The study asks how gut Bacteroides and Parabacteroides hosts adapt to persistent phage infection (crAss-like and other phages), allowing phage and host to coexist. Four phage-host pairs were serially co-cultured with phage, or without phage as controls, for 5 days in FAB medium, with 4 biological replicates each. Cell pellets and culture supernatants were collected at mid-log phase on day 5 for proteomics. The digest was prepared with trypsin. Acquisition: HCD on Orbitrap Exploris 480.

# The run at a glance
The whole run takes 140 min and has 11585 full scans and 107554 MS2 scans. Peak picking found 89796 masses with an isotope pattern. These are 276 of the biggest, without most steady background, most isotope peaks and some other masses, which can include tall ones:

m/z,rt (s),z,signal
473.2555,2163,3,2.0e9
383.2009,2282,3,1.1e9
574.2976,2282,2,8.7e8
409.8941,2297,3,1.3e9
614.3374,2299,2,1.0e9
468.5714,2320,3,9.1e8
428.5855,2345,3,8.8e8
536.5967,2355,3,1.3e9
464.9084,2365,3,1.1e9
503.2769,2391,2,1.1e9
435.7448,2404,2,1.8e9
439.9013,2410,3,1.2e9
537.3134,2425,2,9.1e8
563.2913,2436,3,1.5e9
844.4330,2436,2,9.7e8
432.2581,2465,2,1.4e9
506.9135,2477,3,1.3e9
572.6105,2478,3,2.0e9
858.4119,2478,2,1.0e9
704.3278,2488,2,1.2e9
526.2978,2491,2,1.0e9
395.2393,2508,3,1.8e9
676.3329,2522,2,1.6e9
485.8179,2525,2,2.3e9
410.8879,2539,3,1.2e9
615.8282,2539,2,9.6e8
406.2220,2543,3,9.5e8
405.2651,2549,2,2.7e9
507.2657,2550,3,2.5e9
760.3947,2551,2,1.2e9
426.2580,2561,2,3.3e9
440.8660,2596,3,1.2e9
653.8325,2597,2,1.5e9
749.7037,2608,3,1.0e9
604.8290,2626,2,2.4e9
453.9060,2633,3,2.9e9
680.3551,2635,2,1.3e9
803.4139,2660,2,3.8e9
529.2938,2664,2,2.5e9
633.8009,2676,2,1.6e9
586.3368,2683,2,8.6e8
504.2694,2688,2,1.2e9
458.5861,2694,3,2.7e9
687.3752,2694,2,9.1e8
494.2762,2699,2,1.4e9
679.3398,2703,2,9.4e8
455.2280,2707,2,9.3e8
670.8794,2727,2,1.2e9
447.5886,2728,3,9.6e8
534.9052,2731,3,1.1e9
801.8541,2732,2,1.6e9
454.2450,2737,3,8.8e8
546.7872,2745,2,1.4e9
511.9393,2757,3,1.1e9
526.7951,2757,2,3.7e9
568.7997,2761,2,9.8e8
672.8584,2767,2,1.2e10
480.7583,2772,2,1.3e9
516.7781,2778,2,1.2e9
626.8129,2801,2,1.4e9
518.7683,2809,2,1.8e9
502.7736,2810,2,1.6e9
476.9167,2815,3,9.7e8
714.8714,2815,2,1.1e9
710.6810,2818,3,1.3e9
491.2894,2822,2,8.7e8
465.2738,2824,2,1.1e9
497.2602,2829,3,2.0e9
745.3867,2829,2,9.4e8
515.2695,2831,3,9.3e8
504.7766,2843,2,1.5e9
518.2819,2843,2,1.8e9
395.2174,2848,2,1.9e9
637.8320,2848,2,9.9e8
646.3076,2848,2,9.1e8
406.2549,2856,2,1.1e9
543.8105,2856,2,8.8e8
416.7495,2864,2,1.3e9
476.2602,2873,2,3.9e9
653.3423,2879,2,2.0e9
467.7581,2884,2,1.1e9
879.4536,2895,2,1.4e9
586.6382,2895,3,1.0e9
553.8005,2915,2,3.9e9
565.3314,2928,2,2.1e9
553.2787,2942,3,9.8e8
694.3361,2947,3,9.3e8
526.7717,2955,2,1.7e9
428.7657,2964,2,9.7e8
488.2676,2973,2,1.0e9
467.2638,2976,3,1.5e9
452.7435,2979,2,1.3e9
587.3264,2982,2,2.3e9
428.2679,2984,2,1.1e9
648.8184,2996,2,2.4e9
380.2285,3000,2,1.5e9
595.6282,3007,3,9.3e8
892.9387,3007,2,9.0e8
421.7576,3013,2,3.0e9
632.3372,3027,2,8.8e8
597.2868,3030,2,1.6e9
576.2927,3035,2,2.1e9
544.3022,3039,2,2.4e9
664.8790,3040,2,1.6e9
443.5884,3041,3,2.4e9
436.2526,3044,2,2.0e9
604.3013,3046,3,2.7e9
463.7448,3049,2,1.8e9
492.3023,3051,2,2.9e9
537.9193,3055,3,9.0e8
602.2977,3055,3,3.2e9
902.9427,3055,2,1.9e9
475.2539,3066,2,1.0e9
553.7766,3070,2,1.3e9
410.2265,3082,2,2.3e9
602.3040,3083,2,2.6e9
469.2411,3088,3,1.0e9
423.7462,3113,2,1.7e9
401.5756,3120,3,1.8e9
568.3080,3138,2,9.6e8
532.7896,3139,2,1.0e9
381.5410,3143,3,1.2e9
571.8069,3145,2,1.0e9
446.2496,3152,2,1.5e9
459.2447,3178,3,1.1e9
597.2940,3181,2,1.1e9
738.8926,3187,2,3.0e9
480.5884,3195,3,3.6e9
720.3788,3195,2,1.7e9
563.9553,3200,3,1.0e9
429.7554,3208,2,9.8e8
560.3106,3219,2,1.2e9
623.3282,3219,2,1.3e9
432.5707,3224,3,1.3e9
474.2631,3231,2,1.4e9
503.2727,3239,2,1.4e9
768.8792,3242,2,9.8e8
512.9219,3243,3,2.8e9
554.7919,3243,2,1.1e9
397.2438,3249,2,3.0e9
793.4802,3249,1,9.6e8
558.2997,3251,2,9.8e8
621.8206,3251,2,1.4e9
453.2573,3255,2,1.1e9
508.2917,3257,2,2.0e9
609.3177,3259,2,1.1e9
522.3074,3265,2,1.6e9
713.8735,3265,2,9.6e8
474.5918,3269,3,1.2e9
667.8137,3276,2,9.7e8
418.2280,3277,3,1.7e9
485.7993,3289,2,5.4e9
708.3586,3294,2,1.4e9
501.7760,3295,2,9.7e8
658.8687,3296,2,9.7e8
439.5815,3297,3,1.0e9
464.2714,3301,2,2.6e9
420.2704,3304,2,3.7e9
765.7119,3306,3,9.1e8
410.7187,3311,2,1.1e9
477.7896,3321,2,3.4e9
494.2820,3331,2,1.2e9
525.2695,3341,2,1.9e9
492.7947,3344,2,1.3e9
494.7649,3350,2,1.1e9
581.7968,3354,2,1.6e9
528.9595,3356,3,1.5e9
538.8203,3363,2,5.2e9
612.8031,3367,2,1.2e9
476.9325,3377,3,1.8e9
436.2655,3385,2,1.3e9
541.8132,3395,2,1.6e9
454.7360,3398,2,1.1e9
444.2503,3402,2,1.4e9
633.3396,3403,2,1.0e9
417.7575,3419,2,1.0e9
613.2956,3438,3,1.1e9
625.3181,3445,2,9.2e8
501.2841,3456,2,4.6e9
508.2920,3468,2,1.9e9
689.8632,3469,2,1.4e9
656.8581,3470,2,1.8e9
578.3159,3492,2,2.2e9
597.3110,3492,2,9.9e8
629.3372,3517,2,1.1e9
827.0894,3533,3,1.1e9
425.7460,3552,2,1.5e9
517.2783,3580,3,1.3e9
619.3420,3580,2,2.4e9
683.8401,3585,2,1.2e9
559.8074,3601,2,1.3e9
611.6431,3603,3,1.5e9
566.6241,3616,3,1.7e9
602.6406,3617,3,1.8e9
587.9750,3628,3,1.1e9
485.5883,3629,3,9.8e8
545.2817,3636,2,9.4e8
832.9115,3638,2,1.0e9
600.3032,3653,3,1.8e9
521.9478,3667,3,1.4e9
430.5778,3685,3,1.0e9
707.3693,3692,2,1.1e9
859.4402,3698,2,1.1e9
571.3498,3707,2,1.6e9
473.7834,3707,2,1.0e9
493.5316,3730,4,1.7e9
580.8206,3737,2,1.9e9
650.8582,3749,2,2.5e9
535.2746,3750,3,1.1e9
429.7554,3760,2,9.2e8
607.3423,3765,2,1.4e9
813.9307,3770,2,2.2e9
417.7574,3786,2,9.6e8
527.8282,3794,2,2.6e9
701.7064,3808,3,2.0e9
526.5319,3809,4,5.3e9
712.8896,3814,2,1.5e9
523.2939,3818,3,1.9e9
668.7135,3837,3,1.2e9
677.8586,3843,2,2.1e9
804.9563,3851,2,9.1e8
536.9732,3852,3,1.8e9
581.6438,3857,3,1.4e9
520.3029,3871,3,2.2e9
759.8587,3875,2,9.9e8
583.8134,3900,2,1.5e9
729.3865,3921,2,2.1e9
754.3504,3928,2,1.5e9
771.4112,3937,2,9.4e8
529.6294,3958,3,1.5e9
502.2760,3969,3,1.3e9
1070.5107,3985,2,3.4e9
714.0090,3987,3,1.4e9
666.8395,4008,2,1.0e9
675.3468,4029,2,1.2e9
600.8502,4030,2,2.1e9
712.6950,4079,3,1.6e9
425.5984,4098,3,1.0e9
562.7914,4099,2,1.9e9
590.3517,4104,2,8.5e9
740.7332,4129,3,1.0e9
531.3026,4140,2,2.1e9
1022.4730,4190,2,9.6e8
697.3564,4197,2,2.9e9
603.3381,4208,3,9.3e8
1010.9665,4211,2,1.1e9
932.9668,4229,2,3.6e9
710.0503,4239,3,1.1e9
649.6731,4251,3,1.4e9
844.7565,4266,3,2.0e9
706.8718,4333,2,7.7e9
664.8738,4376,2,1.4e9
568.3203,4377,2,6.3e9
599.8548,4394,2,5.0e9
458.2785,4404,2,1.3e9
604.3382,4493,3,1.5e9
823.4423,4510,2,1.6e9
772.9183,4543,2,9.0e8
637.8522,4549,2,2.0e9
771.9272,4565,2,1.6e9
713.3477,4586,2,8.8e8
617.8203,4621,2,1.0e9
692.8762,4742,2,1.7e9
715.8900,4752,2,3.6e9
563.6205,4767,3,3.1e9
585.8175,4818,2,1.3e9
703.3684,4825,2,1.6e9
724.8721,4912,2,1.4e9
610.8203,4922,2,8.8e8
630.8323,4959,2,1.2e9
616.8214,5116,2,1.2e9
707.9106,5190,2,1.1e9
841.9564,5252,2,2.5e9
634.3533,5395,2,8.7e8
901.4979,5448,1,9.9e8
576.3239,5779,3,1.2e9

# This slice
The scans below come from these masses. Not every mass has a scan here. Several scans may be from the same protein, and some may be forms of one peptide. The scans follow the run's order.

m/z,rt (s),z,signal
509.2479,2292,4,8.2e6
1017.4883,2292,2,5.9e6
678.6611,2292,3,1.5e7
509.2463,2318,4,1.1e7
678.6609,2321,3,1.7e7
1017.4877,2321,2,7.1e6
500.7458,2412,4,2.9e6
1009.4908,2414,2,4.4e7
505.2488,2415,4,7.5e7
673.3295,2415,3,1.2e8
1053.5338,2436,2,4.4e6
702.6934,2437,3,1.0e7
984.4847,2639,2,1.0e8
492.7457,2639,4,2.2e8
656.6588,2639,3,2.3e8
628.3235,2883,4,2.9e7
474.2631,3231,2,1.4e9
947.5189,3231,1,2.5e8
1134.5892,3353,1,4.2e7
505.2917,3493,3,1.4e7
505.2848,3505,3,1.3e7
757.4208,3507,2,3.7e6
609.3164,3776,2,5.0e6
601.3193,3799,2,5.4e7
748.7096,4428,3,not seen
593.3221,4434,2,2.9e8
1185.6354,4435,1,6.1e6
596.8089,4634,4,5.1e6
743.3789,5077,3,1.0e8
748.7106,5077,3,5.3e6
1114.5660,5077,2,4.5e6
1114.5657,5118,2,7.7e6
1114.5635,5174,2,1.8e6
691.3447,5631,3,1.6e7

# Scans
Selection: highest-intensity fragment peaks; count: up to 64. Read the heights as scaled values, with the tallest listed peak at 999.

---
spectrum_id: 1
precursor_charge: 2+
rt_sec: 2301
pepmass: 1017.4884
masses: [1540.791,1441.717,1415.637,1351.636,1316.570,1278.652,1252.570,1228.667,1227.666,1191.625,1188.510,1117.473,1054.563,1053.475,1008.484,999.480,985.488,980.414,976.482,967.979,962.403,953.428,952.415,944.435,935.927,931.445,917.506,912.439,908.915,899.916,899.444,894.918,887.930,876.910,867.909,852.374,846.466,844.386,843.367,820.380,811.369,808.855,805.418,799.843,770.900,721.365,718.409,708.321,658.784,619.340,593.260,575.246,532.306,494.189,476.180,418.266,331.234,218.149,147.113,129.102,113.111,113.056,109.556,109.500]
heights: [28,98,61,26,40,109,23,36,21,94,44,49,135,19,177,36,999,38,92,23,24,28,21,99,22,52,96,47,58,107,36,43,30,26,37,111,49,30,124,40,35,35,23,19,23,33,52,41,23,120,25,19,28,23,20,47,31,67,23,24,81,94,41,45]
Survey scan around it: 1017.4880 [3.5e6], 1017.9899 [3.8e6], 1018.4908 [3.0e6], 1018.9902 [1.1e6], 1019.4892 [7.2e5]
Assignment: ATSSM(ox)VYSHHAQVSNSIAK [0.99]
From: Elongation factor G (fusA, Q8A474, Bacteroides thetaiotaomicron)
Peak assignments:
147.11,y1
218.15,y2
331.23,y3
418.27,y4
532.31,y5
619.34,y6
718.41,y7
846.47,y8
917.51,y9
1054.56,y10
1191.63,y11
1278.65,y12
1441.72,y13
721.37,y13(2+)
1540.79,y14
770.90,y14(2+)
887.93,y16(2+)
931.45,y17(2+)
494.19,b5
593.26,b6
980.41,b9
1117.47,b10
1188.51,b11
1316.57,b12
658.78,b12(2+)
1415.64,b13
708.32,b13(2+)
808.86,b15(2+)
852.37,b16(2+)
908.92,b17(2+)
944.44,b18(2+)
129.10,y1-H2O
899.44,y17-CH4SO(2+)
476.18,b5-H2O
575.25,b6-H2O
962.40,b9-H2O
1053.48,b10-CH4SO
1252.57,b12-CH4SO
1351.64,b13-CH4SO
899.92,b17-H2O(2+)
935.93,b18-NH3(2+)
952.42,a9
985.49,p-CH4SO(2+)
1008.48,p-H2O(2+)

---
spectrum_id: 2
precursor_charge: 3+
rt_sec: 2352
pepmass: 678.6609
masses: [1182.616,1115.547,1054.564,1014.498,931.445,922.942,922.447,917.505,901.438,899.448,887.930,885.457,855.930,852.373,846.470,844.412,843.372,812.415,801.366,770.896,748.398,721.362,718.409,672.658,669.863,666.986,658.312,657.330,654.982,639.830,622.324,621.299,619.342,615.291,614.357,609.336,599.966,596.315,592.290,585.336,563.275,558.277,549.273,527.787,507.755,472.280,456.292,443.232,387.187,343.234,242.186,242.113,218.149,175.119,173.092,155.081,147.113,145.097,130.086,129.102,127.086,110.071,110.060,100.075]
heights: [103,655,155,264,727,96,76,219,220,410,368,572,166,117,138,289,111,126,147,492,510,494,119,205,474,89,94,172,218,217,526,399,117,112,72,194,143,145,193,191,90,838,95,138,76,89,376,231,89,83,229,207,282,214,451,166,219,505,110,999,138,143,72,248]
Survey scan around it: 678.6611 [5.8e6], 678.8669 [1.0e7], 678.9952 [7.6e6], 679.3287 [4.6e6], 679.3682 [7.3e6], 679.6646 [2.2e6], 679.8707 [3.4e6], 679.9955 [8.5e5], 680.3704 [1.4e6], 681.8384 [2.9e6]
The same neutral mass as scan 1, in a different charge state. Recurring here: that scan's y7, y8, y9, y10, y13(2+), y14(2+), y16(2+) and y17(2+).
Assignment: ATSSM(ox)VYSHHAQVSNSIAK [0.99]
From: Elongation factor G (fusA, Q8A474, Bacteroides thetaiotaomicron)
Peak assignments:
147.11,y1
218.15,y2
619.34,y6
718.41,y7
846.47,y8
917.51,y9
1054.56,y10
527.79,y10(2+)
596.32,y11(2+)
639.83,y12(2+)
721.36,y13(2+)
770.90,y14(2+)
844.41,y15(2+)
887.93,y16(2+)
592.29,y16(3+)
931.45,y17(2+)
621.30,y17(3+)
654.98,y18(3+)
173.09,b2
852.37,b16(2+)
129.10,y1-H2O
130.09,y1-NH3
812.42,y15-CH4SO(2+)
855.93,y16-CH4SO(2+)
899.45,y17-CH4SO(2+)
922.45,y17-H2O(2+)
155.08,b2-H2O
242.11,b3-H2O
145.10,a2
657.33,p-CH4SO(3+)
672.66,p-H2O(3+)
110.07,Imm-H
922.94,y17-H2O(2+) isotope
Probably mixed in: IKTEHYEPAIR (2+, m/z 678.87): y1 175.12, b2 242.19, b3 343.23, y4 456.29, b4 472.28, y5 585.34, b5 609.34, y6 748.40, y7 885.46, b7 901.44, y8 1014.50, y9 1115.55, b10 1182.62

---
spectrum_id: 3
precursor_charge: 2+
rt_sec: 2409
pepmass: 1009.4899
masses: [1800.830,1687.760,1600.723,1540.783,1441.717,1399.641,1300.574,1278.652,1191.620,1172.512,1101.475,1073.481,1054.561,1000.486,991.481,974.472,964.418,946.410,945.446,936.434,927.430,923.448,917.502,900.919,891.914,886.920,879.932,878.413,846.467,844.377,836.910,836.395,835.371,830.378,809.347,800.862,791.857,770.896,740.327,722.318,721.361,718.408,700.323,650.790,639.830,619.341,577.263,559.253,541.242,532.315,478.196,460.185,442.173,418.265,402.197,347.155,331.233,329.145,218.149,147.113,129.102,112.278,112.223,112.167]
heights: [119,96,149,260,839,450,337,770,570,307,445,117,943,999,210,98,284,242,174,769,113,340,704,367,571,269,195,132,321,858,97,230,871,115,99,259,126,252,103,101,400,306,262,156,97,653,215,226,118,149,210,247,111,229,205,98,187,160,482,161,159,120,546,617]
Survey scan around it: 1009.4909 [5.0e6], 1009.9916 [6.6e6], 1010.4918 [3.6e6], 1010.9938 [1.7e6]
Relative to scan 2, this peptide measures about 16.00 Da lighter. Recurring here: that scan's y6, y7, y8, y9, y10, y12(2+), y13(2+) and y14(2+). Moved by the same mass, divided by the ion's charge: scan 2's b16(2+) to 844.38, y16(2+) to 879.93, y17(2+) to 923.45.
Assignment: ATSSMVYSHHAQVSNSIAK [0.99]
From: Elongation factor G (fusA, Q8A474, Bacteroides thetaiotaomicron)
Peak assignments:
147.11,y1
218.15,y2
331.23,y3
418.27,y4
619.34,y6
718.41,y7
846.47,y8
917.50,y9
1054.56,y10
1191.62,y11
1278.65,y12
639.83,y12(2+)
1441.72,y13
721.36,y13(2+)
1540.78,y14
770.90,y14(2+)
879.93,y16(2+)
923.45,y17(2+)
347.16,b4
478.20,b5
577.26,b6
740.33,b7
964.42,b9
1101.48,b10
1172.51,b11
1300.57,b12
650.79,b12(2+)
1399.64,b13
700.32,b13(2+)
1600.72,b15
800.86,b15(2+)
1687.76,b16
844.38,b16(2+)
1800.83,b17
900.92,b17(2+)
936.43,b18(2+)
129.10,y1-H2O
329.15,b4-H2O
460.19,b5-H2O
559.25,b6-H2O
722.32,b7-H2O
809.35,b8-H2O
946.41,b9-H2O
791.86,b15-H2O(2+)
835.37,b16-H2O(2+)
891.91,b17-H2O(2+)
927.43,b18-H2O(2+)
1073.48,a10
1000.49,p-H2O(2+)
402.20,int. SNSI

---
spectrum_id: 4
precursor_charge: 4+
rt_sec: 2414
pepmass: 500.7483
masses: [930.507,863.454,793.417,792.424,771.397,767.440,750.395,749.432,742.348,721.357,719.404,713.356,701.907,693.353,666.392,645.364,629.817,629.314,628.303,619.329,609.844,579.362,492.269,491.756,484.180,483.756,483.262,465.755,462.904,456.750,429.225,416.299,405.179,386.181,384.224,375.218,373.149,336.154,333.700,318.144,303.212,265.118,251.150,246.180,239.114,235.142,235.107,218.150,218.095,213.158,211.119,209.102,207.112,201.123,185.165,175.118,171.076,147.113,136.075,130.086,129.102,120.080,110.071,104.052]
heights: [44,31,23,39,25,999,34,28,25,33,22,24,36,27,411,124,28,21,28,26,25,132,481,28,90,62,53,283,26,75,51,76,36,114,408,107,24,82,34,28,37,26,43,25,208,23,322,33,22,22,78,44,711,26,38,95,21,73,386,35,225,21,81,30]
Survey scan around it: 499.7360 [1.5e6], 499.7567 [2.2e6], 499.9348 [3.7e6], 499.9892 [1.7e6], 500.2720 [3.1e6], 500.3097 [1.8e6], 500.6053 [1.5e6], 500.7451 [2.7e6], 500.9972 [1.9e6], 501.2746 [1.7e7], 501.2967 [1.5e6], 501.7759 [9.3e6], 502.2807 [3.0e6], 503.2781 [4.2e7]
Assignment: AT(-h2o)SSMVYSHHAQVSNSIAK [0.15]; else ATS(-h2o)SMVYSHHAQVSNSIAK [0.10]; else ATSS(-h2o)MVYSHHAQVSNSIAK [0.10]
These differ only in where the modification sits.
From: Elongation factor G (fusA, Q8A474, Bacteroides thetaiotaomicron), if the peptide is right
Peak assignments (top candidate):
147.11,y1
218.15,y2
619.33,y6
721.36,y13(2+)
129.10,y1-H2O
130.09,y1-NH3
201.12,y2-NH3
104.05,Imm-M
110.07,Imm-H
136.08,Imm-Y

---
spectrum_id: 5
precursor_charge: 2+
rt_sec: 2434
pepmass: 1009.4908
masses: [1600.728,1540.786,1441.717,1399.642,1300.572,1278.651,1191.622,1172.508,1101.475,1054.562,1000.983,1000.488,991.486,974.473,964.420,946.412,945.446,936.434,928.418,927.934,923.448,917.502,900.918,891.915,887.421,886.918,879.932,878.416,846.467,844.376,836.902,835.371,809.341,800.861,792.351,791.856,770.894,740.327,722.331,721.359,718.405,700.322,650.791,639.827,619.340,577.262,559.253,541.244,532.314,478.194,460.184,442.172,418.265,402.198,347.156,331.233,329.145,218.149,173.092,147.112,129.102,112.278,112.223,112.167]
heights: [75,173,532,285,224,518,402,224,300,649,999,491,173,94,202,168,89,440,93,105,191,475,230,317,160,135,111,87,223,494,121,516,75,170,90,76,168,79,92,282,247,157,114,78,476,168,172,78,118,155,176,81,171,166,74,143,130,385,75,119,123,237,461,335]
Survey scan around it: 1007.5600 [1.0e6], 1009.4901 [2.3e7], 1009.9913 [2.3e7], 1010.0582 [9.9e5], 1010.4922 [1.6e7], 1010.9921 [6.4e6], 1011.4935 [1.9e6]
The same precursor as scan 3 and at about the same time. Shared peaks include scan 3's y12, y12(2+), y13, y13(2+), y14, y14(2+), y16(2+) and y17(2+).
Assignment: ATSSMVYSHHAQVSNSIAK [0.99]
From: Elongation factor G (fusA, Q8A474, Bacteroides thetaiotaomicron)
Peak assignments:
147.11,y1
218.15,y2
331.23,y3
418.27,y4
532.31,y5
619.34,y6
718.41,y7
846.47,y8
917.50,y9
1054.56,y10
1191.62,y11
1278.65,y12
639.83,y12(2+)
1441.72,y13
721.36,y13(2+)
1540.79,y14
770.89,y14(2+)
879.93,y16(2+)
923.45,y17(2+)
173.09,b2
347.16,b4
478.19,b5
577.26,b6
740.33,b7
964.42,b9
1101.48,b10
1172.51,b11
1300.57,b12
650.79,b12(2+)
1399.64,b13
700.32,b13(2+)
1600.73,b15
800.86,b15(2+)
844.38,b16(2+)
900.92,b17(2+)
936.43,b18(2+)
129.10,y1-H2O
329.15,b4-H2O
460.18,b5-H2O
559.25,b6-H2O
809.34,b8-H2O
946.41,b9-H2O
791.86,b15-H2O(2+)
792.35,b15-NH3(2+)
835.37,b16-H2O(2+)
891.92,b17-H2O(2+)
1000.49,p-H2O(2+)
1000.98,p-NH3(2+)
402.20,int. SNSI

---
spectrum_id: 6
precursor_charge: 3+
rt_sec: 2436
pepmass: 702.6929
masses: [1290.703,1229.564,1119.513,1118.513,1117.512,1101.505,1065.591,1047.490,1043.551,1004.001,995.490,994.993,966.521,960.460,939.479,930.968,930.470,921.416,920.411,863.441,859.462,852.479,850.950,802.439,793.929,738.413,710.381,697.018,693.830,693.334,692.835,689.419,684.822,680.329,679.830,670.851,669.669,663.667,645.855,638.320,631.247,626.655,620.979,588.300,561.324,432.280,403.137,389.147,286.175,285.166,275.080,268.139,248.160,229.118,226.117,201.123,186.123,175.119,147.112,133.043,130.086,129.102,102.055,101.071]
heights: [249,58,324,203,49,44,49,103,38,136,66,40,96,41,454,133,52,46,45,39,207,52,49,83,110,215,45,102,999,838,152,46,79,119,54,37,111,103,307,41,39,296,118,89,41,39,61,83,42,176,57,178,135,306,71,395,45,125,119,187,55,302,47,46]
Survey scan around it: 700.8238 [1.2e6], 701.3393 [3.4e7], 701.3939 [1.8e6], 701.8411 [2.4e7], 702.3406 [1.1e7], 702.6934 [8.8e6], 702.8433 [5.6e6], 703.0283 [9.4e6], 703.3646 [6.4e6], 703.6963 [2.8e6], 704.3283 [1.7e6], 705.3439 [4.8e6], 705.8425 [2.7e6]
Assignment: VEC(cam)NQGKPQVNYKEAITK [0.99]
From: Elongation factor G (fusA, Q8A474, Bacteroides thetaiotaomicron)
Peak assignments:
147.11,y1
248.16,y2
432.28,y4
561.32,y5
689.42,y6
852.48,y7
966.52,y8
1065.59,y9
1290.70,y11
645.86,y11(2+)
738.41,y13(2+)
802.44,y14(2+)
859.46,y15(2+)
939.48,y16(2+)
626.66,y16(3+)
1004.00,y17(2+)
669.67,y17(3+)
229.12,b2
389.15,b3
631.25,b5
129.10,y1-H2O
130.09,y1-NH3
793.93,y14-NH3(2+)
850.95,y15-NH3(2+)
930.47,y16-H2O(2+)
930.97,y16-NH3(2+)
994.99,y17-H2O(2+)
995.49,y17-NH3(2+)
201.12,a2
697.02,p-NH3(3+)
186.12,int. GK
226.12,int. PQ
275.08,int. C(cam)N
286.18,int. AIT
403.14,int. C(cam)NQ
101.07,Imm-Q
102.06,Imm-E
133.04,Imm-C(cam)

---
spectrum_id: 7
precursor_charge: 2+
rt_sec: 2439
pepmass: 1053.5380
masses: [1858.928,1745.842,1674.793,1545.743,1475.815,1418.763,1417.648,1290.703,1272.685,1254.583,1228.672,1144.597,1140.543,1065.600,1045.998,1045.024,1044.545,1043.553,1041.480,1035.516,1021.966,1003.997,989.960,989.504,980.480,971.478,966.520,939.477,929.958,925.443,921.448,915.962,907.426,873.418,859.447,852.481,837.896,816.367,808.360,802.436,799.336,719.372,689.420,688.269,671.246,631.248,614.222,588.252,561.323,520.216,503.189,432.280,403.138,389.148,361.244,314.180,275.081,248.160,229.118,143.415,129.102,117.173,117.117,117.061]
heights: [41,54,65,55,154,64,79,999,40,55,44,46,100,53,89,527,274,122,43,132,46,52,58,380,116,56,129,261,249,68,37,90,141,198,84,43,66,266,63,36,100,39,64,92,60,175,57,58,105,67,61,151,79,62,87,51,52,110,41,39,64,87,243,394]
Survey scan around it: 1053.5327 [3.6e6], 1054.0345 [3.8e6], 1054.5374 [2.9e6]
Same neutral mass as scan 6, at another charge and at about the same time. Recurring here: that scan's y6, y7, y8, y9, y11, y14(2+), y16(2+) and y17(2+).
Assignment: VEC(cam)NQGKPQVNYKEAITK [0.99]
From: Elongation factor G (fusA, Q8A474, Bacteroides thetaiotaomicron)
Peak assignments:
248.16,y2
361.24,y3
432.28,y4
561.32,y5
689.42,y6
852.48,y7
966.52,y8
1065.60,y9
1290.70,y11
1475.82,y13
802.44,y14(2+)
939.48,y16(2+)
1004.00,y17(2+)
229.12,b2
389.15,b3
503.19,b4
631.25,b5
688.27,b6
816.37,b7
1041.48,b9
1140.54,b10
1254.58,b11
1417.65,b12
1545.74,b13
1674.79,b14
837.90,b14(2+)
873.42,b15(2+)
929.96,b16(2+)
980.48,b17(2+)
129.10,y1-H2O
1272.69,y11-H2O
614.22,b5-NH3
671.25,b6-NH3
799.34,b7-NH3
921.45,b16-NH3(2+)
971.48,b17-H2O(2+)
1045.02,p-NH3(2+)
275.08,int. C(cam)N
314.18,int. QGK
403.14,int. C(cam)NQ

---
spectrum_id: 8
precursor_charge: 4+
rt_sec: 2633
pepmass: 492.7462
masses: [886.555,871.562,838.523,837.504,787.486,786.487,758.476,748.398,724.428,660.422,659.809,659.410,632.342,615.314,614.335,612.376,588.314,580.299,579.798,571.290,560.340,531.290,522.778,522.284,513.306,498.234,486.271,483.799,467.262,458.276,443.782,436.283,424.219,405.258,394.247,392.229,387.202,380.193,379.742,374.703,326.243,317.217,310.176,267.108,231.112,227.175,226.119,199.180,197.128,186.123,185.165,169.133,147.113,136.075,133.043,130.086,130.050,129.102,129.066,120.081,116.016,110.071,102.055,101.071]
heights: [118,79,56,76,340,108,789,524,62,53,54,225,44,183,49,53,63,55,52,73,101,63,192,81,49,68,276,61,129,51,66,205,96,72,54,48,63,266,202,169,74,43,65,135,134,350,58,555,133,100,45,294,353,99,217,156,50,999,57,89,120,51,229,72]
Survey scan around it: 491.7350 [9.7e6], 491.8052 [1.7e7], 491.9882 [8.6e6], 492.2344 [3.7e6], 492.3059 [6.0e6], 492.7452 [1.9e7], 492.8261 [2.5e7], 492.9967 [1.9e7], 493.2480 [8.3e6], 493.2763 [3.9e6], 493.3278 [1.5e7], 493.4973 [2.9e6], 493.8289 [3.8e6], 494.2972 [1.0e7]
Assignment: EFKVEC(cam)NQGKPQVNYK [0.90]
From: Elongation factor G (fusA, Q8A474, Bacteroides thetaiotaomicron)
Peak assignments:
147.11,y1
310.18,y2
424.22,y3
748.40,y6
374.70,y6(2+)
467.26,y8(2+)
531.29,y9(2+)
588.31,y10(2+)
129.10,y1-H2O
130.09,y1-NH3
522.78,y9-NH3(2+)
579.80,y10-NH3(2+)
659.81,y11-NH3(2+)
387.20,b3-H2O
486.27,b4-H2O
615.31,b5-H2O
102.06,a1
101.07,Imm-Q
120.08,Imm-F
133.04,Imm-C(cam)
136.08,Imm-Y
580.30,y10-NH3(2+) isotope
Probably mixed in: IIVVKDAVK (2+, m/z 492.83): b2 227.18, y3 317.22, b3 326.24, y5 560.34, y6 659.41, y7 758.48, y8 871.56

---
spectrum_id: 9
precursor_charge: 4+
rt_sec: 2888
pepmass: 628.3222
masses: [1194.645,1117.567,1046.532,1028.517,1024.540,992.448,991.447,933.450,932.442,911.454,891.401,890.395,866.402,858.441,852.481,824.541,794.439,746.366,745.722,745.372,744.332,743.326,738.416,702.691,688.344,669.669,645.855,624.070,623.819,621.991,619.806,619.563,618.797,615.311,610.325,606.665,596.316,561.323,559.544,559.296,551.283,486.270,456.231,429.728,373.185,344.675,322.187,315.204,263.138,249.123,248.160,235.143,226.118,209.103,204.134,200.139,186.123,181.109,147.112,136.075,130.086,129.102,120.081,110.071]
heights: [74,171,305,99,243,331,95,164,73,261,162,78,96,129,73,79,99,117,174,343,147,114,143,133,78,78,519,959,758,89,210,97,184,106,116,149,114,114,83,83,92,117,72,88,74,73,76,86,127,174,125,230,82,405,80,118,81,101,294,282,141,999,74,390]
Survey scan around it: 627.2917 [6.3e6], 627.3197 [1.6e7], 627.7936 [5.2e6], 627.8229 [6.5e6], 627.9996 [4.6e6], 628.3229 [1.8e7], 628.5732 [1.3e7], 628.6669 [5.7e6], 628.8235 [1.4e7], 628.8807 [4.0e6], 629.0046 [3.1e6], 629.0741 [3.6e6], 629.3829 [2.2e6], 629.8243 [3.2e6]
Relative to scan 7, this peptide measures about 404.20 Da heavier. Shared peaks include that scan's y2, y5 and y7.
Assignment: EFKVEC(cam)NQGKPQVNYKEAITK [0.90]
From: Elongation factor G (fusA, Q8A474, Bacteroides thetaiotaomicron)
Peak assignments:
147.11,y1
248.16,y2
561.32,y5
852.48,y7
645.86,y11(2+)
738.42,y13(2+)
669.67,y17(3+)
702.69,y18(3+)
559.30,y19(4+)
129.10,y1-H2O
130.09,y1-NH3
486.27,b4-H2O
615.31,b5-H2O
249.12,a2
623.82,p-H2O(4+)
624.07,p-NH3(4+)
120.08,Imm-F
136.08,Imm-Y
559.54,y19(4+) isotope
Probably mixed in: AENERPTLIIGHTVM(ox)GK (3+, m/z 628.00): y2 204.13, y5 551.28, y6 688.34, b8 911.45, b9 1024.54, b11 1194.65

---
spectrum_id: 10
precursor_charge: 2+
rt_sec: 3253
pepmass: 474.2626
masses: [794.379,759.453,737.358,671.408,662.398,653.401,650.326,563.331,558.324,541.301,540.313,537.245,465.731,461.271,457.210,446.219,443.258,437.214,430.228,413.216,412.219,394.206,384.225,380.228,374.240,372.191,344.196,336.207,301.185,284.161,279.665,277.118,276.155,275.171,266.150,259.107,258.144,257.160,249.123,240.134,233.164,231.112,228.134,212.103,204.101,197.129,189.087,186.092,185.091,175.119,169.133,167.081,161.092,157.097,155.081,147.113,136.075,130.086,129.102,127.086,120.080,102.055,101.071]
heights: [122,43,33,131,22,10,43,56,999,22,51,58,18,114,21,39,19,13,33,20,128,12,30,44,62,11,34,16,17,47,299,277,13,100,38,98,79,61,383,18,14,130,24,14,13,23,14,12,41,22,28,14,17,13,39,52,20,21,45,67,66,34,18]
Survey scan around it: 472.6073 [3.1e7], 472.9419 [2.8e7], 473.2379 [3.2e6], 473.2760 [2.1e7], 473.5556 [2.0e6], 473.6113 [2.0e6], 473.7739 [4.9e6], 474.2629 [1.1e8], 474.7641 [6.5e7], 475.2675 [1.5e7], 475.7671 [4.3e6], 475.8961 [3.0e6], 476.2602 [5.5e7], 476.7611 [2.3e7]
Assignment: EFIPSVQK [0.99]
From: Elongation factor G (fusA, Q8A474, Bacteroides thetaiotaomicron)
Peak assignments:
147.11,y1
275.17,y2
374.24,y3
461.27,y4
558.32,y5
279.67,y5(2+)
671.41,y6
336.21,y6(2+)
277.12,b2
129.10,y1-H2O
130.09,y1-NH3
257.16,y2-H2O
258.14,y2-NH3
443.26,y4-H2O
540.31,y5-H2O
541.30,y5-NH3
653.40,y6-H2O
259.11,b2-H2O
372.19,b3-H2O
102.06,a1
249.12,a2
157.10,int. PS-CO
167.08,int. PS-H2O
185.09,int. PS
228.13,int. VQ
266.15,int. PSV-H2O
284.16,int. PSV
412.22,int. PSVQ
101.07,Imm-Q
120.08,Imm-F

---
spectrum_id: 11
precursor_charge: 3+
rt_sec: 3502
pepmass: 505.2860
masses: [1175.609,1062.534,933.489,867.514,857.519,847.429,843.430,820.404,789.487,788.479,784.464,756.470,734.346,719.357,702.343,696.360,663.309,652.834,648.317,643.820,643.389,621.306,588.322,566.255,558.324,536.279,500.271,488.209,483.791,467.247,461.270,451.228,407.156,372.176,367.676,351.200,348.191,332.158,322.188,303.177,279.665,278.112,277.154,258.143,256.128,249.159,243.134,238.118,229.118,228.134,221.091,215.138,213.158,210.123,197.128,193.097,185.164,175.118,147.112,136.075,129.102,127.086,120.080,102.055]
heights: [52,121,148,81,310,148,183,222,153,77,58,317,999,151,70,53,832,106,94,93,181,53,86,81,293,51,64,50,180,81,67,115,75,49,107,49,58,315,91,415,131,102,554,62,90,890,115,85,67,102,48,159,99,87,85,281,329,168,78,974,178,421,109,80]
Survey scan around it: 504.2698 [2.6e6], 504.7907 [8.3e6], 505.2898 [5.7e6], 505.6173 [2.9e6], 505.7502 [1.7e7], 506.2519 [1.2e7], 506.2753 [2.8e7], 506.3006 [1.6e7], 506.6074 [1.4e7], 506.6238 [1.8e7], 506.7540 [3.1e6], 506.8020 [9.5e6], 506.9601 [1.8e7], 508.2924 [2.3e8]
Relative to scan 10, this peptide measures about 566.33 Da heavier. Shared peaks include scan 10's y1, y4, y5 and y5(2+). Moved by the same mass: scan 10's b2 to 843.43 (b8 here).
Assignment: GGNIPKEFIPSVQK [0.90]
From: Elongation factor G (fusA, Q8A474, Bacteroides thetaiotaomicron)
Peak assignments:
147.11,y1
461.27,y4
558.32,y5
279.67,y5(2+)
696.36,b7
843.43,b8
129.10,y1-H2O
258.14,y2-NH3
102.06,Imm-E
120.08,Imm-F
Probably mixed in: YLAPDEFR (2+, m/z 505.75): y1 175.12, b2 277.15, y2 322.19, b3 348.19, y3 451.23, y4 566.26, y5 663.31, y6 734.35, y7 847.43

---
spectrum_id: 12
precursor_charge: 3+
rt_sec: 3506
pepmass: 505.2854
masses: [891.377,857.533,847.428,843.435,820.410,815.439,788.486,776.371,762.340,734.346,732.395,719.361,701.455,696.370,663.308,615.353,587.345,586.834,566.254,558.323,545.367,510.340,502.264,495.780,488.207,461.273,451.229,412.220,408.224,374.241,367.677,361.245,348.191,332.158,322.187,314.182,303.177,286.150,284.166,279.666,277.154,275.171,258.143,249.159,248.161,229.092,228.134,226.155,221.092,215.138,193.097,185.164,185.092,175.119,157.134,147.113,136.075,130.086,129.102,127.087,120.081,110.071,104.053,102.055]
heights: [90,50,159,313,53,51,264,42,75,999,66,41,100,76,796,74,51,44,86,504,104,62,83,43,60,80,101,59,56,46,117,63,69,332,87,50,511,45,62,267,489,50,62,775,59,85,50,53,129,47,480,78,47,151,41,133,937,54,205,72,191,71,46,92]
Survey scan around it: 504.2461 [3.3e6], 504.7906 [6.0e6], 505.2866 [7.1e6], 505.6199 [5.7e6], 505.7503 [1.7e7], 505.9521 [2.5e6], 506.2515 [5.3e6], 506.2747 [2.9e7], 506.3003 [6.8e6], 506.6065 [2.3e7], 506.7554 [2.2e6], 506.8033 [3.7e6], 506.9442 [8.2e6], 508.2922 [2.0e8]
The same precursor as scan 11 and at about the same time. Shared peaks include that scan's b7, b8, y1, y4, y5 and y5(2+).
Assignment: GGNIPKEFIPSVQK [0.99]
From: Elongation factor G (fusA, Q8A474, Bacteroides thetaiotaomicron)
Peak assignments:
147.11,y1
275.17,y2
374.24,y3
461.27,y4
558.32,y5
279.67,y5(2+)
586.83,y10(2+)
229.09,b3
284.17,b6(2+)
696.37,b7
843.44,b8
129.10,y1-H2O
130.09,y1-NH3
258.14,y2-NH3
815.44,a8
102.06,Imm-E
120.08,Imm-F
Probably mixed in: YLAPDEFR (2+, m/z 505.75): y1 175.12, b2 277.15, y2 322.19, b3 348.19, y3 451.23, y4 566.25, y5 663.31, y6 734.35, y7 847.43

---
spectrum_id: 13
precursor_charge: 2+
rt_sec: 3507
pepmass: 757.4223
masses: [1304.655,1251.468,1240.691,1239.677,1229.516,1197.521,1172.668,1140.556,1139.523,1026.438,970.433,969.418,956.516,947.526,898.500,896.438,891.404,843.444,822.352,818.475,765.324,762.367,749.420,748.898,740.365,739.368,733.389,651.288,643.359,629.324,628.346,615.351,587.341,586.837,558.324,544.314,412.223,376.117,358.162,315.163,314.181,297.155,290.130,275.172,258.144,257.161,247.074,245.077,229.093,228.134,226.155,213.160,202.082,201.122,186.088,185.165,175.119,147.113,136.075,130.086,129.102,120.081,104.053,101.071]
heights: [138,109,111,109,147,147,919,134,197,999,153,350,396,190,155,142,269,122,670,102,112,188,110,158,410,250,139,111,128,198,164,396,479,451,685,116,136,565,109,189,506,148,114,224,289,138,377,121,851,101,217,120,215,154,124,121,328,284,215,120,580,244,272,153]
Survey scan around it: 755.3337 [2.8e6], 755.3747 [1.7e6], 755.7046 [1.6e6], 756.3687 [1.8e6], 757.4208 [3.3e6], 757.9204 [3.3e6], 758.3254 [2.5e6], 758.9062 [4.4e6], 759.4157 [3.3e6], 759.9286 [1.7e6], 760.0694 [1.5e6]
Same neutral mass as scan 12, at another charge and at about the same time. Recurring here: that scan's b3, b8, y1, y2, y5 and y10(2+).
Assignment: GGNIPKEFIPSVQK [0.99]
From: Elongation factor G (fusA, Q8A474, Bacteroides thetaiotaomicron)
Peak assignments:
147.11,y1
275.17,y2
558.32,y5
818.48,y7
947.53,y8
1172.67,y10
586.84,y10(2+)
229.09,b3
843.44,b8
956.52,b9
1239.68,b12
129.10,y1-H2O
130.09,y1-NH3
257.16,y2-H2O
258.14,y2-NH3
615.35,int. PKEFI
101.07,Imm-Q
120.08,Imm-F
587.34,y10(2+) isotope
1240.69,b12 isotope
Probably mixed in: MDELGFGNC(cam)TNTR (2+, m/z 757.82): y1 175.12, b2 247.07, b3 376.12, y5 651.29, y7 822.35, y8 969.42, y9 1026.44, y10 1139.52

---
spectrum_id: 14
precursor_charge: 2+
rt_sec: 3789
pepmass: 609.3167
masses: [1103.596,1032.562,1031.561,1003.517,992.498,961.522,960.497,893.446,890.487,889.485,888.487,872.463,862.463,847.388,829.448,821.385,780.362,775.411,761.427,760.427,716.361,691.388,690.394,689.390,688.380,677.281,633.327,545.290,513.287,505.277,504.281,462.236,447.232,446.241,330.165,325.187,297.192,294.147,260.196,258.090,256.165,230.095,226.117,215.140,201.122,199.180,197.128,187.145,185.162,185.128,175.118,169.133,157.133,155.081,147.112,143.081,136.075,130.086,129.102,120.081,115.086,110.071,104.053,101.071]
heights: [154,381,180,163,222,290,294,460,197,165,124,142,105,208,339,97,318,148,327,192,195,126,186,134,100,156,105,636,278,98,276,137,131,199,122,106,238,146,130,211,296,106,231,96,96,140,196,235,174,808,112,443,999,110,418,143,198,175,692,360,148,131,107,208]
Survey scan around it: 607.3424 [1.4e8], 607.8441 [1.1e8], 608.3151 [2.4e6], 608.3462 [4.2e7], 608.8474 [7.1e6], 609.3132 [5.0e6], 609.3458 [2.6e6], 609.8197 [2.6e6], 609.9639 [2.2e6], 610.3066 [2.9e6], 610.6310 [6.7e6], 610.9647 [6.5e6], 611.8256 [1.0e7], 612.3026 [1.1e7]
Assignment: AGPVLM(ox)EPIM(ox)K [0.99]
From: Elongation factor G (fusA, Q8A474, Bacteroides thetaiotaomicron)
Peak assignments:
147.11,y1
294.15,y2
504.28,y4
633.33,y5
780.36,y6
893.45,y7
447.23,y7(2+)
992.50,y8
545.29,y9(2+)
226.12,b3
325.19,b4
129.10,y1-H2O
130.09,y1-NH3
716.36,y6-CH4SO
829.45,y7-CH4SO
513.29,y9-CH4SO(2+)
101.07,a2
297.19,a4
104.05,Imm-M

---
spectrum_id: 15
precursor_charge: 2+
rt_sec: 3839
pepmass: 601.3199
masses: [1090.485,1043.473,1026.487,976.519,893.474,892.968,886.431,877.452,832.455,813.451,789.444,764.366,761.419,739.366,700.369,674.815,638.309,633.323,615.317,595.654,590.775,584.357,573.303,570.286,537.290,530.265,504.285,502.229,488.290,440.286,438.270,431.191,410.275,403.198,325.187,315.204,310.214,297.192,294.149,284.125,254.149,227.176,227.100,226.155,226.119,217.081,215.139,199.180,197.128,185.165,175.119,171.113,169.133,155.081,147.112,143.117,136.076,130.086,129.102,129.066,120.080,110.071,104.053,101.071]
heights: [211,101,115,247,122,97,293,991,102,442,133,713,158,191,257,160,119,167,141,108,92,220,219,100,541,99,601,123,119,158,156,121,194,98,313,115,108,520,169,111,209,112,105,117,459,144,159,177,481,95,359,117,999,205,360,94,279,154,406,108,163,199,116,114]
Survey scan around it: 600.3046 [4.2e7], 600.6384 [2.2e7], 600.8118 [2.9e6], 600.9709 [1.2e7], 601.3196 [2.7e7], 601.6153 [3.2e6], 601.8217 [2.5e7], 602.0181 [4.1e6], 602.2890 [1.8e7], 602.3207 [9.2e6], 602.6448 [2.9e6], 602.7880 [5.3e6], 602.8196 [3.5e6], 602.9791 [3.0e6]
Against scan 14, this peptide measures about 15.99 Da lighter. Recurring here: scan 14's b3, b4, y1, y2, y4 and y5. Moved by the same mass, divided by the ion's charge: scan 14's y6 to 764.37, y7 to 877.45, y8 to 976.52, y9(2+) to 537.29.
Assignment: AGPVLMEPIM(ox)K [0.99]
From: Elongation factor G (fusA, Q8A474, Bacteroides thetaiotaomicron)
Peak assignments:
147.11,y1
294.15,y2
504.29,y4
633.32,y5
764.37,y6
877.45,y7
976.52,y8
537.29,y9(2+)
129.07,b2
226.12,b3
325.19,b4
438.27,b5
129.10,y1-H2O
130.09,y1-NH3
440.29,y4-CH4SO
615.32,y5-H2O
700.37,y6-CH4SO
813.45,y7-CH4SO
101.07,a2
297.19,a4
410.28,a5
254.15,int. GPV
310.21,int. PVL
104.05,Imm-M

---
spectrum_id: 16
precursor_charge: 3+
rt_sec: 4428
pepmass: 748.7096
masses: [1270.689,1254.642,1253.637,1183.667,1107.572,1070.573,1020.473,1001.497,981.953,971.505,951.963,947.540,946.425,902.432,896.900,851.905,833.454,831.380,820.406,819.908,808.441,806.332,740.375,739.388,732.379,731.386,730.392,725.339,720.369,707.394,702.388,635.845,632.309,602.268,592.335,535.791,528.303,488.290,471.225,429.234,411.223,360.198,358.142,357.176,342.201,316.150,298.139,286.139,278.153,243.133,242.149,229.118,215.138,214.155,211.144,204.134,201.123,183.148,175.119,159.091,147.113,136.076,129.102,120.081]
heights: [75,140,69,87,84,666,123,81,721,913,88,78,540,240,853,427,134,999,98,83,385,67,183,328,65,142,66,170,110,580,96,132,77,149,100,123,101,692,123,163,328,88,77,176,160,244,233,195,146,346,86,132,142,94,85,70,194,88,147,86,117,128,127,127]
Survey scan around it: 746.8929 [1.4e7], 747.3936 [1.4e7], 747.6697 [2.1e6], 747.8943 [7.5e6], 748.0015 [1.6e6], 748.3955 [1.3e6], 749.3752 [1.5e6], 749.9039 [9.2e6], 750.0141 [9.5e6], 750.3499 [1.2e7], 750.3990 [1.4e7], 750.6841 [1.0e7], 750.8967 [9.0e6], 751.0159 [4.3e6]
Assignment: LEVVTPEENM(ox)GDVIGDLNKR [0.90]
From: Elongation factor G (fusA, Q8A474, Bacteroides thetaiotaomicron)
Peak assignments:
175.12,y1
702.39,y6
851.91,y15(2+)
902.43,y16(2+)
951.96,y17(2+)
1001.50,y18(2+)
243.13,b2
342.20,b3
819.91,y15-CH4SO(2+)
215.14,a2
820.41,y15-CH4SO(2+) isotope

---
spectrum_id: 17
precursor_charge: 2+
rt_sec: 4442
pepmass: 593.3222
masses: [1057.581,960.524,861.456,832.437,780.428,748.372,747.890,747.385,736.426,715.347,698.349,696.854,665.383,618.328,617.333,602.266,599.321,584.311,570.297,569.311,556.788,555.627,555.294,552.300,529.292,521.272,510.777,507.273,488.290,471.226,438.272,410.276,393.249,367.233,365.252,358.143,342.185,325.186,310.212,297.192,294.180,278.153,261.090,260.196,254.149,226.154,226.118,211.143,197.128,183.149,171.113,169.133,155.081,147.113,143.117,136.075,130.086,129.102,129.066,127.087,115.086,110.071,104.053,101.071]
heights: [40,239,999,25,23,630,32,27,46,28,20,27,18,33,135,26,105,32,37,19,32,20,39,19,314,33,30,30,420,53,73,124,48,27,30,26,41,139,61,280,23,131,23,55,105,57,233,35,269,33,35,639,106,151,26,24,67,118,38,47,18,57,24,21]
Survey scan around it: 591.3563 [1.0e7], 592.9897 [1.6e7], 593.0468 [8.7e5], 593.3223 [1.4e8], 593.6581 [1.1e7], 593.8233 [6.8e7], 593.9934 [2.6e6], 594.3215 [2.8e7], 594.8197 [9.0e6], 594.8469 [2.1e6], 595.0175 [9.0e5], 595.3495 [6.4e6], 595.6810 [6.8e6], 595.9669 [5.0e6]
Against scan 15, this peptide measures about 16.00 Da lighter. Shared peaks include scan 15's b2, b3, b4, b5 and y1. Shifted by that mass: that scan's y2 to 278.15, y4 to 488.29, y5 to 617.33, y6 to 748.37, y7 to 861.46.
Assignment: AGPVLMEPIMK [0.99]
From: Elongation factor G (fusA, Q8A474, Bacteroides thetaiotaomicron)
Peak assignments:
147.11,y1
278.15,y2
488.29,y4
617.33,y5
748.37,y6
861.46,y7
960.52,y8
1057.58,y9
529.29,y9(2+)
129.07,b2
226.12,b3
325.19,b4
438.27,b5
569.31,b6
698.35,b7
129.10,y1-H2O
130.09,y1-NH3
599.32,y5-H2O
101.07,a2
297.19,a4
410.28,a5
584.31,p-H2O(2+)
127.09,int. GP-CO
155.08,int. GP
169.13,int. PV-CO
183.15,int. PI-CO
197.13,int. PV
211.14,int. PI
254.15,int. GPV
261.09,int. ME
310.21,int. PVL
342.19,int. PIM
358.14,int. MEP
367.23,int. GPVL
471.23,int. LMEP
570.30,int. PVLME
104.05,Imm-M

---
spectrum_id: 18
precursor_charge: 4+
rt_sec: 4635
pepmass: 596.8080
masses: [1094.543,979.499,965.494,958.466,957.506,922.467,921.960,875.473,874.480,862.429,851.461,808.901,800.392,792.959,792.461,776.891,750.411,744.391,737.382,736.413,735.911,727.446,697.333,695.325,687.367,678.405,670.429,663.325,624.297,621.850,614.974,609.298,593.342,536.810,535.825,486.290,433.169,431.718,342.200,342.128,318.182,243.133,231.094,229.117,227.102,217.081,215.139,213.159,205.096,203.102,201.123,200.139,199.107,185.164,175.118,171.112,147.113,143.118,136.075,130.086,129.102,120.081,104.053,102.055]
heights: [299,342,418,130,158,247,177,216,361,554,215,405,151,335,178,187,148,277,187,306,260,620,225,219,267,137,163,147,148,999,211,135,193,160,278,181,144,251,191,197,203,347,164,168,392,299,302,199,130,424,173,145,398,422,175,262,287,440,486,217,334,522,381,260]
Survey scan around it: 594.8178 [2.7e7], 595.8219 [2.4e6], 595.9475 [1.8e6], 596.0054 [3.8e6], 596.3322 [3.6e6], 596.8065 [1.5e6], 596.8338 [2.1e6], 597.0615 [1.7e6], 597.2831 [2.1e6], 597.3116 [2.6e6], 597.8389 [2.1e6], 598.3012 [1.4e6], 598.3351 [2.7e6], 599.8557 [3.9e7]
Against scan 16, the neutral mass is about 140.10 Da heavier. Shared peaks include that scan's b2, b3 and y1. Shifted by that mass, divided by the ion's charge: that scan's y15(2+) to 921.96 (y16(2+) here).
Assignment: LEVVTPEENMGDVIGDLNKRR [0.99]
From: Elongation factor G (fusA, Q8A474, Bacteroides thetaiotaomicron)
Peak assignments:
175.12,y1
486.29,y8(2+)
535.83,y9(2+)
593.34,y10(2+)
621.85,y11(2+)
687.37,y12(2+)
744.39,y13(2+)
808.90,y14(2+)
921.96,y16(2+)
614.97,y16(3+)
243.13,b2
342.20,b3
737.38,b20(3+)
800.39,y14-NH3(2+)
750.41,b7-H2O
215.14,a2
102.06,Imm-E
104.05,Imm-M
922.47,y16(2+) isotope

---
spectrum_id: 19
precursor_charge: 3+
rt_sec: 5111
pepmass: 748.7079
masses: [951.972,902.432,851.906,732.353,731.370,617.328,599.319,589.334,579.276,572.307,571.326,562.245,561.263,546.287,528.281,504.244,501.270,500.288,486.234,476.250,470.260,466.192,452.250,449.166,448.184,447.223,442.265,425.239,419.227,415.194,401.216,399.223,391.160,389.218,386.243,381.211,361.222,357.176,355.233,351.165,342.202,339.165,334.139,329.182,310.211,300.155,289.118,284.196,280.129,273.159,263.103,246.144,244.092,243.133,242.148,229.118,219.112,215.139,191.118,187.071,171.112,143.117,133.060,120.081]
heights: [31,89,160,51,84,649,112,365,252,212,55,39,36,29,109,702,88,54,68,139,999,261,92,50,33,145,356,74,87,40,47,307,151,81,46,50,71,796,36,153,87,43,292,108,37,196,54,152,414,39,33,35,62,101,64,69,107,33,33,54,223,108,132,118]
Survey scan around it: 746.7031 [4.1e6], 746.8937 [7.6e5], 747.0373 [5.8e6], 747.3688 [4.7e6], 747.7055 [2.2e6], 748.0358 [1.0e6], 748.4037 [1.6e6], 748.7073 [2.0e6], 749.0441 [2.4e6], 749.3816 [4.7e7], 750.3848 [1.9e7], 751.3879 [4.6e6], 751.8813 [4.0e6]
Same precursor as scan 16, but 11 min later. Recurring here: that scan's b2, b3, y15(2+), y16(2+) and y17(2+).
Assignment: LEVVTPEENM(ox)GDVIGDLNKR [0.90]
From: Elongation factor G (fusA, Q8A474, Bacteroides thetaiotaomicron)
Peak assignments:
851.91,y15(2+)
902.43,y16(2+)
951.97,y17(2+)
243.13,b2
342.20,b3
215.14,a2

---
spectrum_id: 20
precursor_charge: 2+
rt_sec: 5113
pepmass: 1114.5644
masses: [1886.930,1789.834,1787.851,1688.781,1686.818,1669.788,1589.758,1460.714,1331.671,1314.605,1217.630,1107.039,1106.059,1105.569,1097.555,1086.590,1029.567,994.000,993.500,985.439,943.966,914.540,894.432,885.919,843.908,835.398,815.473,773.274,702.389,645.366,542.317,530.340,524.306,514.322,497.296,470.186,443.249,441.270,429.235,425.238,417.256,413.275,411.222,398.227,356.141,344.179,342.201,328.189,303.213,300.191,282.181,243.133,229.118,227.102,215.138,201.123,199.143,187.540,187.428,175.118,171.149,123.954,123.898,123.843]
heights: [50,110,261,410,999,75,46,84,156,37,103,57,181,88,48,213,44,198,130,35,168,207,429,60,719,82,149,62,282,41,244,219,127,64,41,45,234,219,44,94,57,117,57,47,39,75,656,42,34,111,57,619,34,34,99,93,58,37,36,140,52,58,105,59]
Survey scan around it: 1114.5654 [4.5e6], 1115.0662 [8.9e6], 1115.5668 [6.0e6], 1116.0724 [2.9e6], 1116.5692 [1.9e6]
Compared with scan 19, this peptide measures about 15.99 Da lighter. Recurring here: scan 19's b2 and b3. Shifted by that mass, divided by the ion's charge: scan 19's y15(2+) to 843.91, y16(2+) to 894.43, y17(2+) to 943.97.
Assignment: LEVVTPEENMGDVIGDLNKR [0.99]
From: Elongation factor G (fusA, Q8A474, Bacteroides thetaiotaomicron)
Peak assignments:
175.12,y1
303.21,y2
417.26,y3
530.34,y4
645.37,y5
702.39,y6
815.47,y7
914.54,y8
1029.57,y9
1086.59,y10
1217.63,y11
1331.67,y12
1460.71,y13
1589.76,y14
1686.82,y15
843.91,y15(2+)
1787.85,y16
894.43,y16(2+)
1886.93,y17
943.97,y17(2+)
993.50,y18(2+)
243.13,b2
342.20,b3
441.27,b4
542.32,b5
1669.79,y15-NH3
835.40,y15-NH3(2+)
885.92,y16-NH3(2+)
524.31,b5-H2O
215.14,a2
413.28,a4
514.32,a5
1106.06,p-NH3(2+)
171.15,int. VV-CO
199.14,int. VV
201.12,int. VT
227.10,int. PE
229.12,int. EV
282.18,int. VVT-H2O
300.19,int. VVT
328.19,int. EVV
429.24,int. EVVT
470.19,int. PEEN
994.00,y18(2+) isotope

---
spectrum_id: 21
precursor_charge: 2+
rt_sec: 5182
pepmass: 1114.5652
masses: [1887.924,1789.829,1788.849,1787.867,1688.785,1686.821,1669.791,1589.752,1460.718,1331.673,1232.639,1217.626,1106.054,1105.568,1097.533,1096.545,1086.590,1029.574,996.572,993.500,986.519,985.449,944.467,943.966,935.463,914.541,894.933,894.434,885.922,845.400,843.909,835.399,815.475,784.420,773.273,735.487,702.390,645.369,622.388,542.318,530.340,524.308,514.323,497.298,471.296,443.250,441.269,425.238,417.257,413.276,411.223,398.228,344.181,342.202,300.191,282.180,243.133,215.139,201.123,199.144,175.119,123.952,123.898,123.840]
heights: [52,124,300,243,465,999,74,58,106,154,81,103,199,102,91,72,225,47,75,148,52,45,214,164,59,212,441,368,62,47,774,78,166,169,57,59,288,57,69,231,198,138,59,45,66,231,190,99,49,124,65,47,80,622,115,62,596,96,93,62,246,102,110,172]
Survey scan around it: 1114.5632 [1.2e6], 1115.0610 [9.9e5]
Same precursor as scan 20. Recurring here: that scan's y13, y14, y15, y15(2+), y16, y16(2+), y17(2+) and y18(2+).
Assignment: LEVVTPEENMGDVIGDLNKR [0.99]
From: Elongation factor G (fusA, Q8A474, Bacteroides thetaiotaomicron)
Peak assignments:
175.12,y1
417.26,y3
530.34,y4
645.37,y5
702.39,y6
815.48,y7
914.54,y8
1029.57,y9
1086.59,y10
1217.63,y11
1331.67,y12
1460.72,y13
1589.75,y14
1686.82,y15
843.91,y15(2+)
1787.87,y16
894.43,y16(2+)
943.97,y17(2+)
993.50,y18(2+)
243.13,b2
342.20,b3
441.27,b4
542.32,b5
1669.79,y15-NH3
835.40,y15-NH3(2+)
885.92,y16-NH3(2+)
935.46,y17-NH3(2+)
524.31,b5-H2O
215.14,a2
413.28,a4
514.32,a5
1105.57,p-H2O(2+)
1106.05,p-NH3(2+)
199.14,int. VV
201.12,int. VT
282.18,int. VVT-H2O
300.19,int. VVT
894.93,y16(2+) isotope
944.47,y17(2+) isotope

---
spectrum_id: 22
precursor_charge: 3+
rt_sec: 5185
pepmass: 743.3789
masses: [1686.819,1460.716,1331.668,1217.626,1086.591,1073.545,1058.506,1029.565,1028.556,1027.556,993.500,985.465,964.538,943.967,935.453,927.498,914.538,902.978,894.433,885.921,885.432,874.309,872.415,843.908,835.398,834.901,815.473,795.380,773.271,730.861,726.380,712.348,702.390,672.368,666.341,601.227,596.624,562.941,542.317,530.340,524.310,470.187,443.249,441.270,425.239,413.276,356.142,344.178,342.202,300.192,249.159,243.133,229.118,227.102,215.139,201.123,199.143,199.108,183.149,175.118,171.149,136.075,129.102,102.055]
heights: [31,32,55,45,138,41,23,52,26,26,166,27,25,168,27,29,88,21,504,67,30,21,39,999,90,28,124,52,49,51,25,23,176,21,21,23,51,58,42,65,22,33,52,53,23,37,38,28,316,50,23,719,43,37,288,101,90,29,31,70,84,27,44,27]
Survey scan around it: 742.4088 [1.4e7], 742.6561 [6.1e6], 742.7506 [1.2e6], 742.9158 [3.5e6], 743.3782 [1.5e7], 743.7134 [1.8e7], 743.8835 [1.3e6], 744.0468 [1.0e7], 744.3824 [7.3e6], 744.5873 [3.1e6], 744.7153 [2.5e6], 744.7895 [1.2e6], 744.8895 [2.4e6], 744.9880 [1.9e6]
The same neutral mass as scan 20, at another charge. The peaks in common include scan 20's y11, y12, y13, y15, y15(2+), y16(2+), y17(2+) and y18(2+).
Assignment: LEVVTPEENMGDVIGDLNKR [0.99]
From: Elongation factor G (fusA, Q8A474, Bacteroides thetaiotaomicron)
Peak assignments:
175.12,y1
530.34,y4
702.39,y6
815.47,y7
914.54,y8
1029.57,y9
1086.59,y10
1217.63,y11
1331.67,y12
666.34,y12(2+)
1460.72,y13
730.86,y13(2+)
795.38,y14(2+)
1686.82,y15
843.91,y15(2+)
894.43,y16(2+)
943.97,y17(2+)
993.50,y18(2+)
243.13,b2
342.20,b3
441.27,b4
542.32,b5
834.90,y15-H2O(2+)
835.40,y15-NH3(2+)
885.43,y16-H2O(2+)
885.92,y16-NH3(2+)
935.45,y17-NH3(2+)
524.31,b5-H2O
215.14,a2
413.28,a4
171.15,int. VV-CO
199.11,int. TP
199.14,int. VV
201.12,int. VT
227.10,int. PE
229.12,int. EV
300.19,int. VVT
356.14,int. PEE
470.19,int. PEEN
601.23,int. PEENM
102.06,Imm-E

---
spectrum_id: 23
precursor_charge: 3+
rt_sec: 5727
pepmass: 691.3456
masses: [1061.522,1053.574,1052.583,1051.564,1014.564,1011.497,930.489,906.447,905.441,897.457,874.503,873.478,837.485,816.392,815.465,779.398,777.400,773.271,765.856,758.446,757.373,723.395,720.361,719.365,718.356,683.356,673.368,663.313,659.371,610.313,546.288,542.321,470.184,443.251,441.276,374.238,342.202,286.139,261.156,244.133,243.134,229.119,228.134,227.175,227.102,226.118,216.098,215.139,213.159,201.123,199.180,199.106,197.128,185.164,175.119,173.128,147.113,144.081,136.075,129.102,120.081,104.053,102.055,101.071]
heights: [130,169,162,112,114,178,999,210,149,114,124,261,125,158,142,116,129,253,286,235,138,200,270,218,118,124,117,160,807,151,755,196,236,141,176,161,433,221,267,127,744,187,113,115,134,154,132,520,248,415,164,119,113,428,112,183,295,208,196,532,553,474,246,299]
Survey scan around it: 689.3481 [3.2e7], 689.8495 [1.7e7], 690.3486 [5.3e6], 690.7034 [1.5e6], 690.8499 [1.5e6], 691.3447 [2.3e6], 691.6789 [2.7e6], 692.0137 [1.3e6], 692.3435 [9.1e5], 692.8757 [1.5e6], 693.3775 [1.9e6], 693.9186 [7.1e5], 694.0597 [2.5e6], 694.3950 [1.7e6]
Against scan 20, the neutral mass is about 156.10 Da lighter. Recurring here: scan 20's b2, b3, b4 and b5. Moved by the same mass: that scan's y2 to 147.11 (y1 here), y3 to 261.16 (y2 here), y4 to 374.24 (y3 here), y6 to 546.29 (y5 here), y7 to 659.37 (y6 here).
Assignment: LEVVTPEENMGDVIGDLNK [0.99]
From: Elongation factor G (fusA, Q8A474, Bacteroides thetaiotaomicron)
Peak assignments:
147.11,y1
261.16,y2
374.24,y3
546.29,y5
659.37,y6
758.45,y7
873.48,y8
930.49,y9
1061.52,y10
765.86,y14(2+)
816.39,y15(2+)
243.13,b2
342.20,b3
441.28,b4
542.32,b5
897.46,b8
1011.50,b9
129.10,y1-H2O
244.13,y2-NH3
906.45,y17-H2O(2+)
215.14,a2
173.13,int. VT-CO
185.16,int. VI-CO
199.11,int. TP
201.12,int. VT
213.16,int. VI
227.10,int. PE
228.13,int. LN
229.12,int. EV
286.14,int. IGD
470.18,int. PEEN
102.06,Imm-E
104.05,Imm-M
Probably mixed in: RPMPQLISQIELAAMQDK (3+, m/z 690.37): b5 610.31, y6 663.31, b6 723.40, y8 905.44

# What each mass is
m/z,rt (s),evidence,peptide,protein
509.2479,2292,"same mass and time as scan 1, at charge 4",ATSSM(ox)VYSHHAQVSNSIAK,fusA
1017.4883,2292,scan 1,ATSSM(ox)VYSHHAQVSNSIAK,fusA
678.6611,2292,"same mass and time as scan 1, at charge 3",ATSSM(ox)VYSHHAQVSNSIAK,fusA
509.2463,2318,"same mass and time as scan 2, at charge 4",ATSSM(ox)VYSHHAQVSNSIAK,fusA
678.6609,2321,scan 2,ATSSM(ox)VYSHHAQVSNSIAK,fusA
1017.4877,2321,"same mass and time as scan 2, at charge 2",ATSSM(ox)VYSHHAQVSNSIAK,fusA
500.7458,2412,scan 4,AT(-h2o)SSMVYSHHAQVSNSIAK (only a guess),"fusA, if the peptide is right"
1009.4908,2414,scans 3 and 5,ATSSMVYSHHAQVSNSIAK,fusA
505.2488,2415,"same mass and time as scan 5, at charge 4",ATSSMVYSHHAQVSNSIAK,fusA
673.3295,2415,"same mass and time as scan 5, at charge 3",ATSSMVYSHHAQVSNSIAK,fusA
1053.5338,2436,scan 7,VEC(cam)NQGKPQVNYKEAITK,fusA
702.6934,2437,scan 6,VEC(cam)NQGKPQVNYKEAITK,fusA
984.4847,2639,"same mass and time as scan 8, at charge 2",EFKVEC(cam)NQGKPQVNYK,fusA
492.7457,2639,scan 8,EFKVEC(cam)NQGKPQVNYK,fusA
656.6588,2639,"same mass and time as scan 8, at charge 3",EFKVEC(cam)NQGKPQVNYK,fusA
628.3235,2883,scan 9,EFKVEC(cam)NQGKPQVNYKEAITK,fusA
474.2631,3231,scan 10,EFIPSVQK,fusA
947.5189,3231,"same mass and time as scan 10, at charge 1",EFIPSVQK,fusA
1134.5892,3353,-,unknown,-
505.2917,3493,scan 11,GGNIPKEFIPSVQK,fusA
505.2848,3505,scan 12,GGNIPKEFIPSVQK,fusA
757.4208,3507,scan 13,GGNIPKEFIPSVQK,fusA
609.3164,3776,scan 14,AGPVLM(ox)EPIM(ox)K,fusA
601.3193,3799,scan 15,AGPVLMEPIM(ox)K,fusA
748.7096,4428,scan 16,LEVVTPEENM(ox)GDVIGDLNKR,fusA
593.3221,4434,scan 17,AGPVLMEPIMK,fusA
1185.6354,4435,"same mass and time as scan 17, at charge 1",AGPVLMEPIMK,fusA
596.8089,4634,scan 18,LEVVTPEENMGDVIGDLNKRR,fusA
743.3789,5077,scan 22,LEVVTPEENMGDVIGDLNKR,fusA
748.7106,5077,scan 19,LEVVTPEENM(ox)GDVIGDLNKR,fusA
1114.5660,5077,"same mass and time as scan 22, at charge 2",LEVVTPEENMGDVIGDLNKR,fusA
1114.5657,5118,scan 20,LEVVTPEENMGDVIGDLNKR,fusA
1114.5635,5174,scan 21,LEVVTPEENMGDVIGDLNKR,fusA
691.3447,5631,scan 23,LEVVTPEENMGDVIGDLNK,fusA

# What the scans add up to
- Scans 1, 2, 3, 5, 6, 7, 8, 9, 10, 11, 12, 13, 14, 15, 16, 17, 18, 19, 20, 21, 22 and 23: 10 peptides of Elongation factor G (fusA, Q8A474, Bacteroides thetaiotaomicron). These scans cover residues 472-492, 537-550, 603-634 and 674-692 of its 705 residues. Scan 4 may belong here too.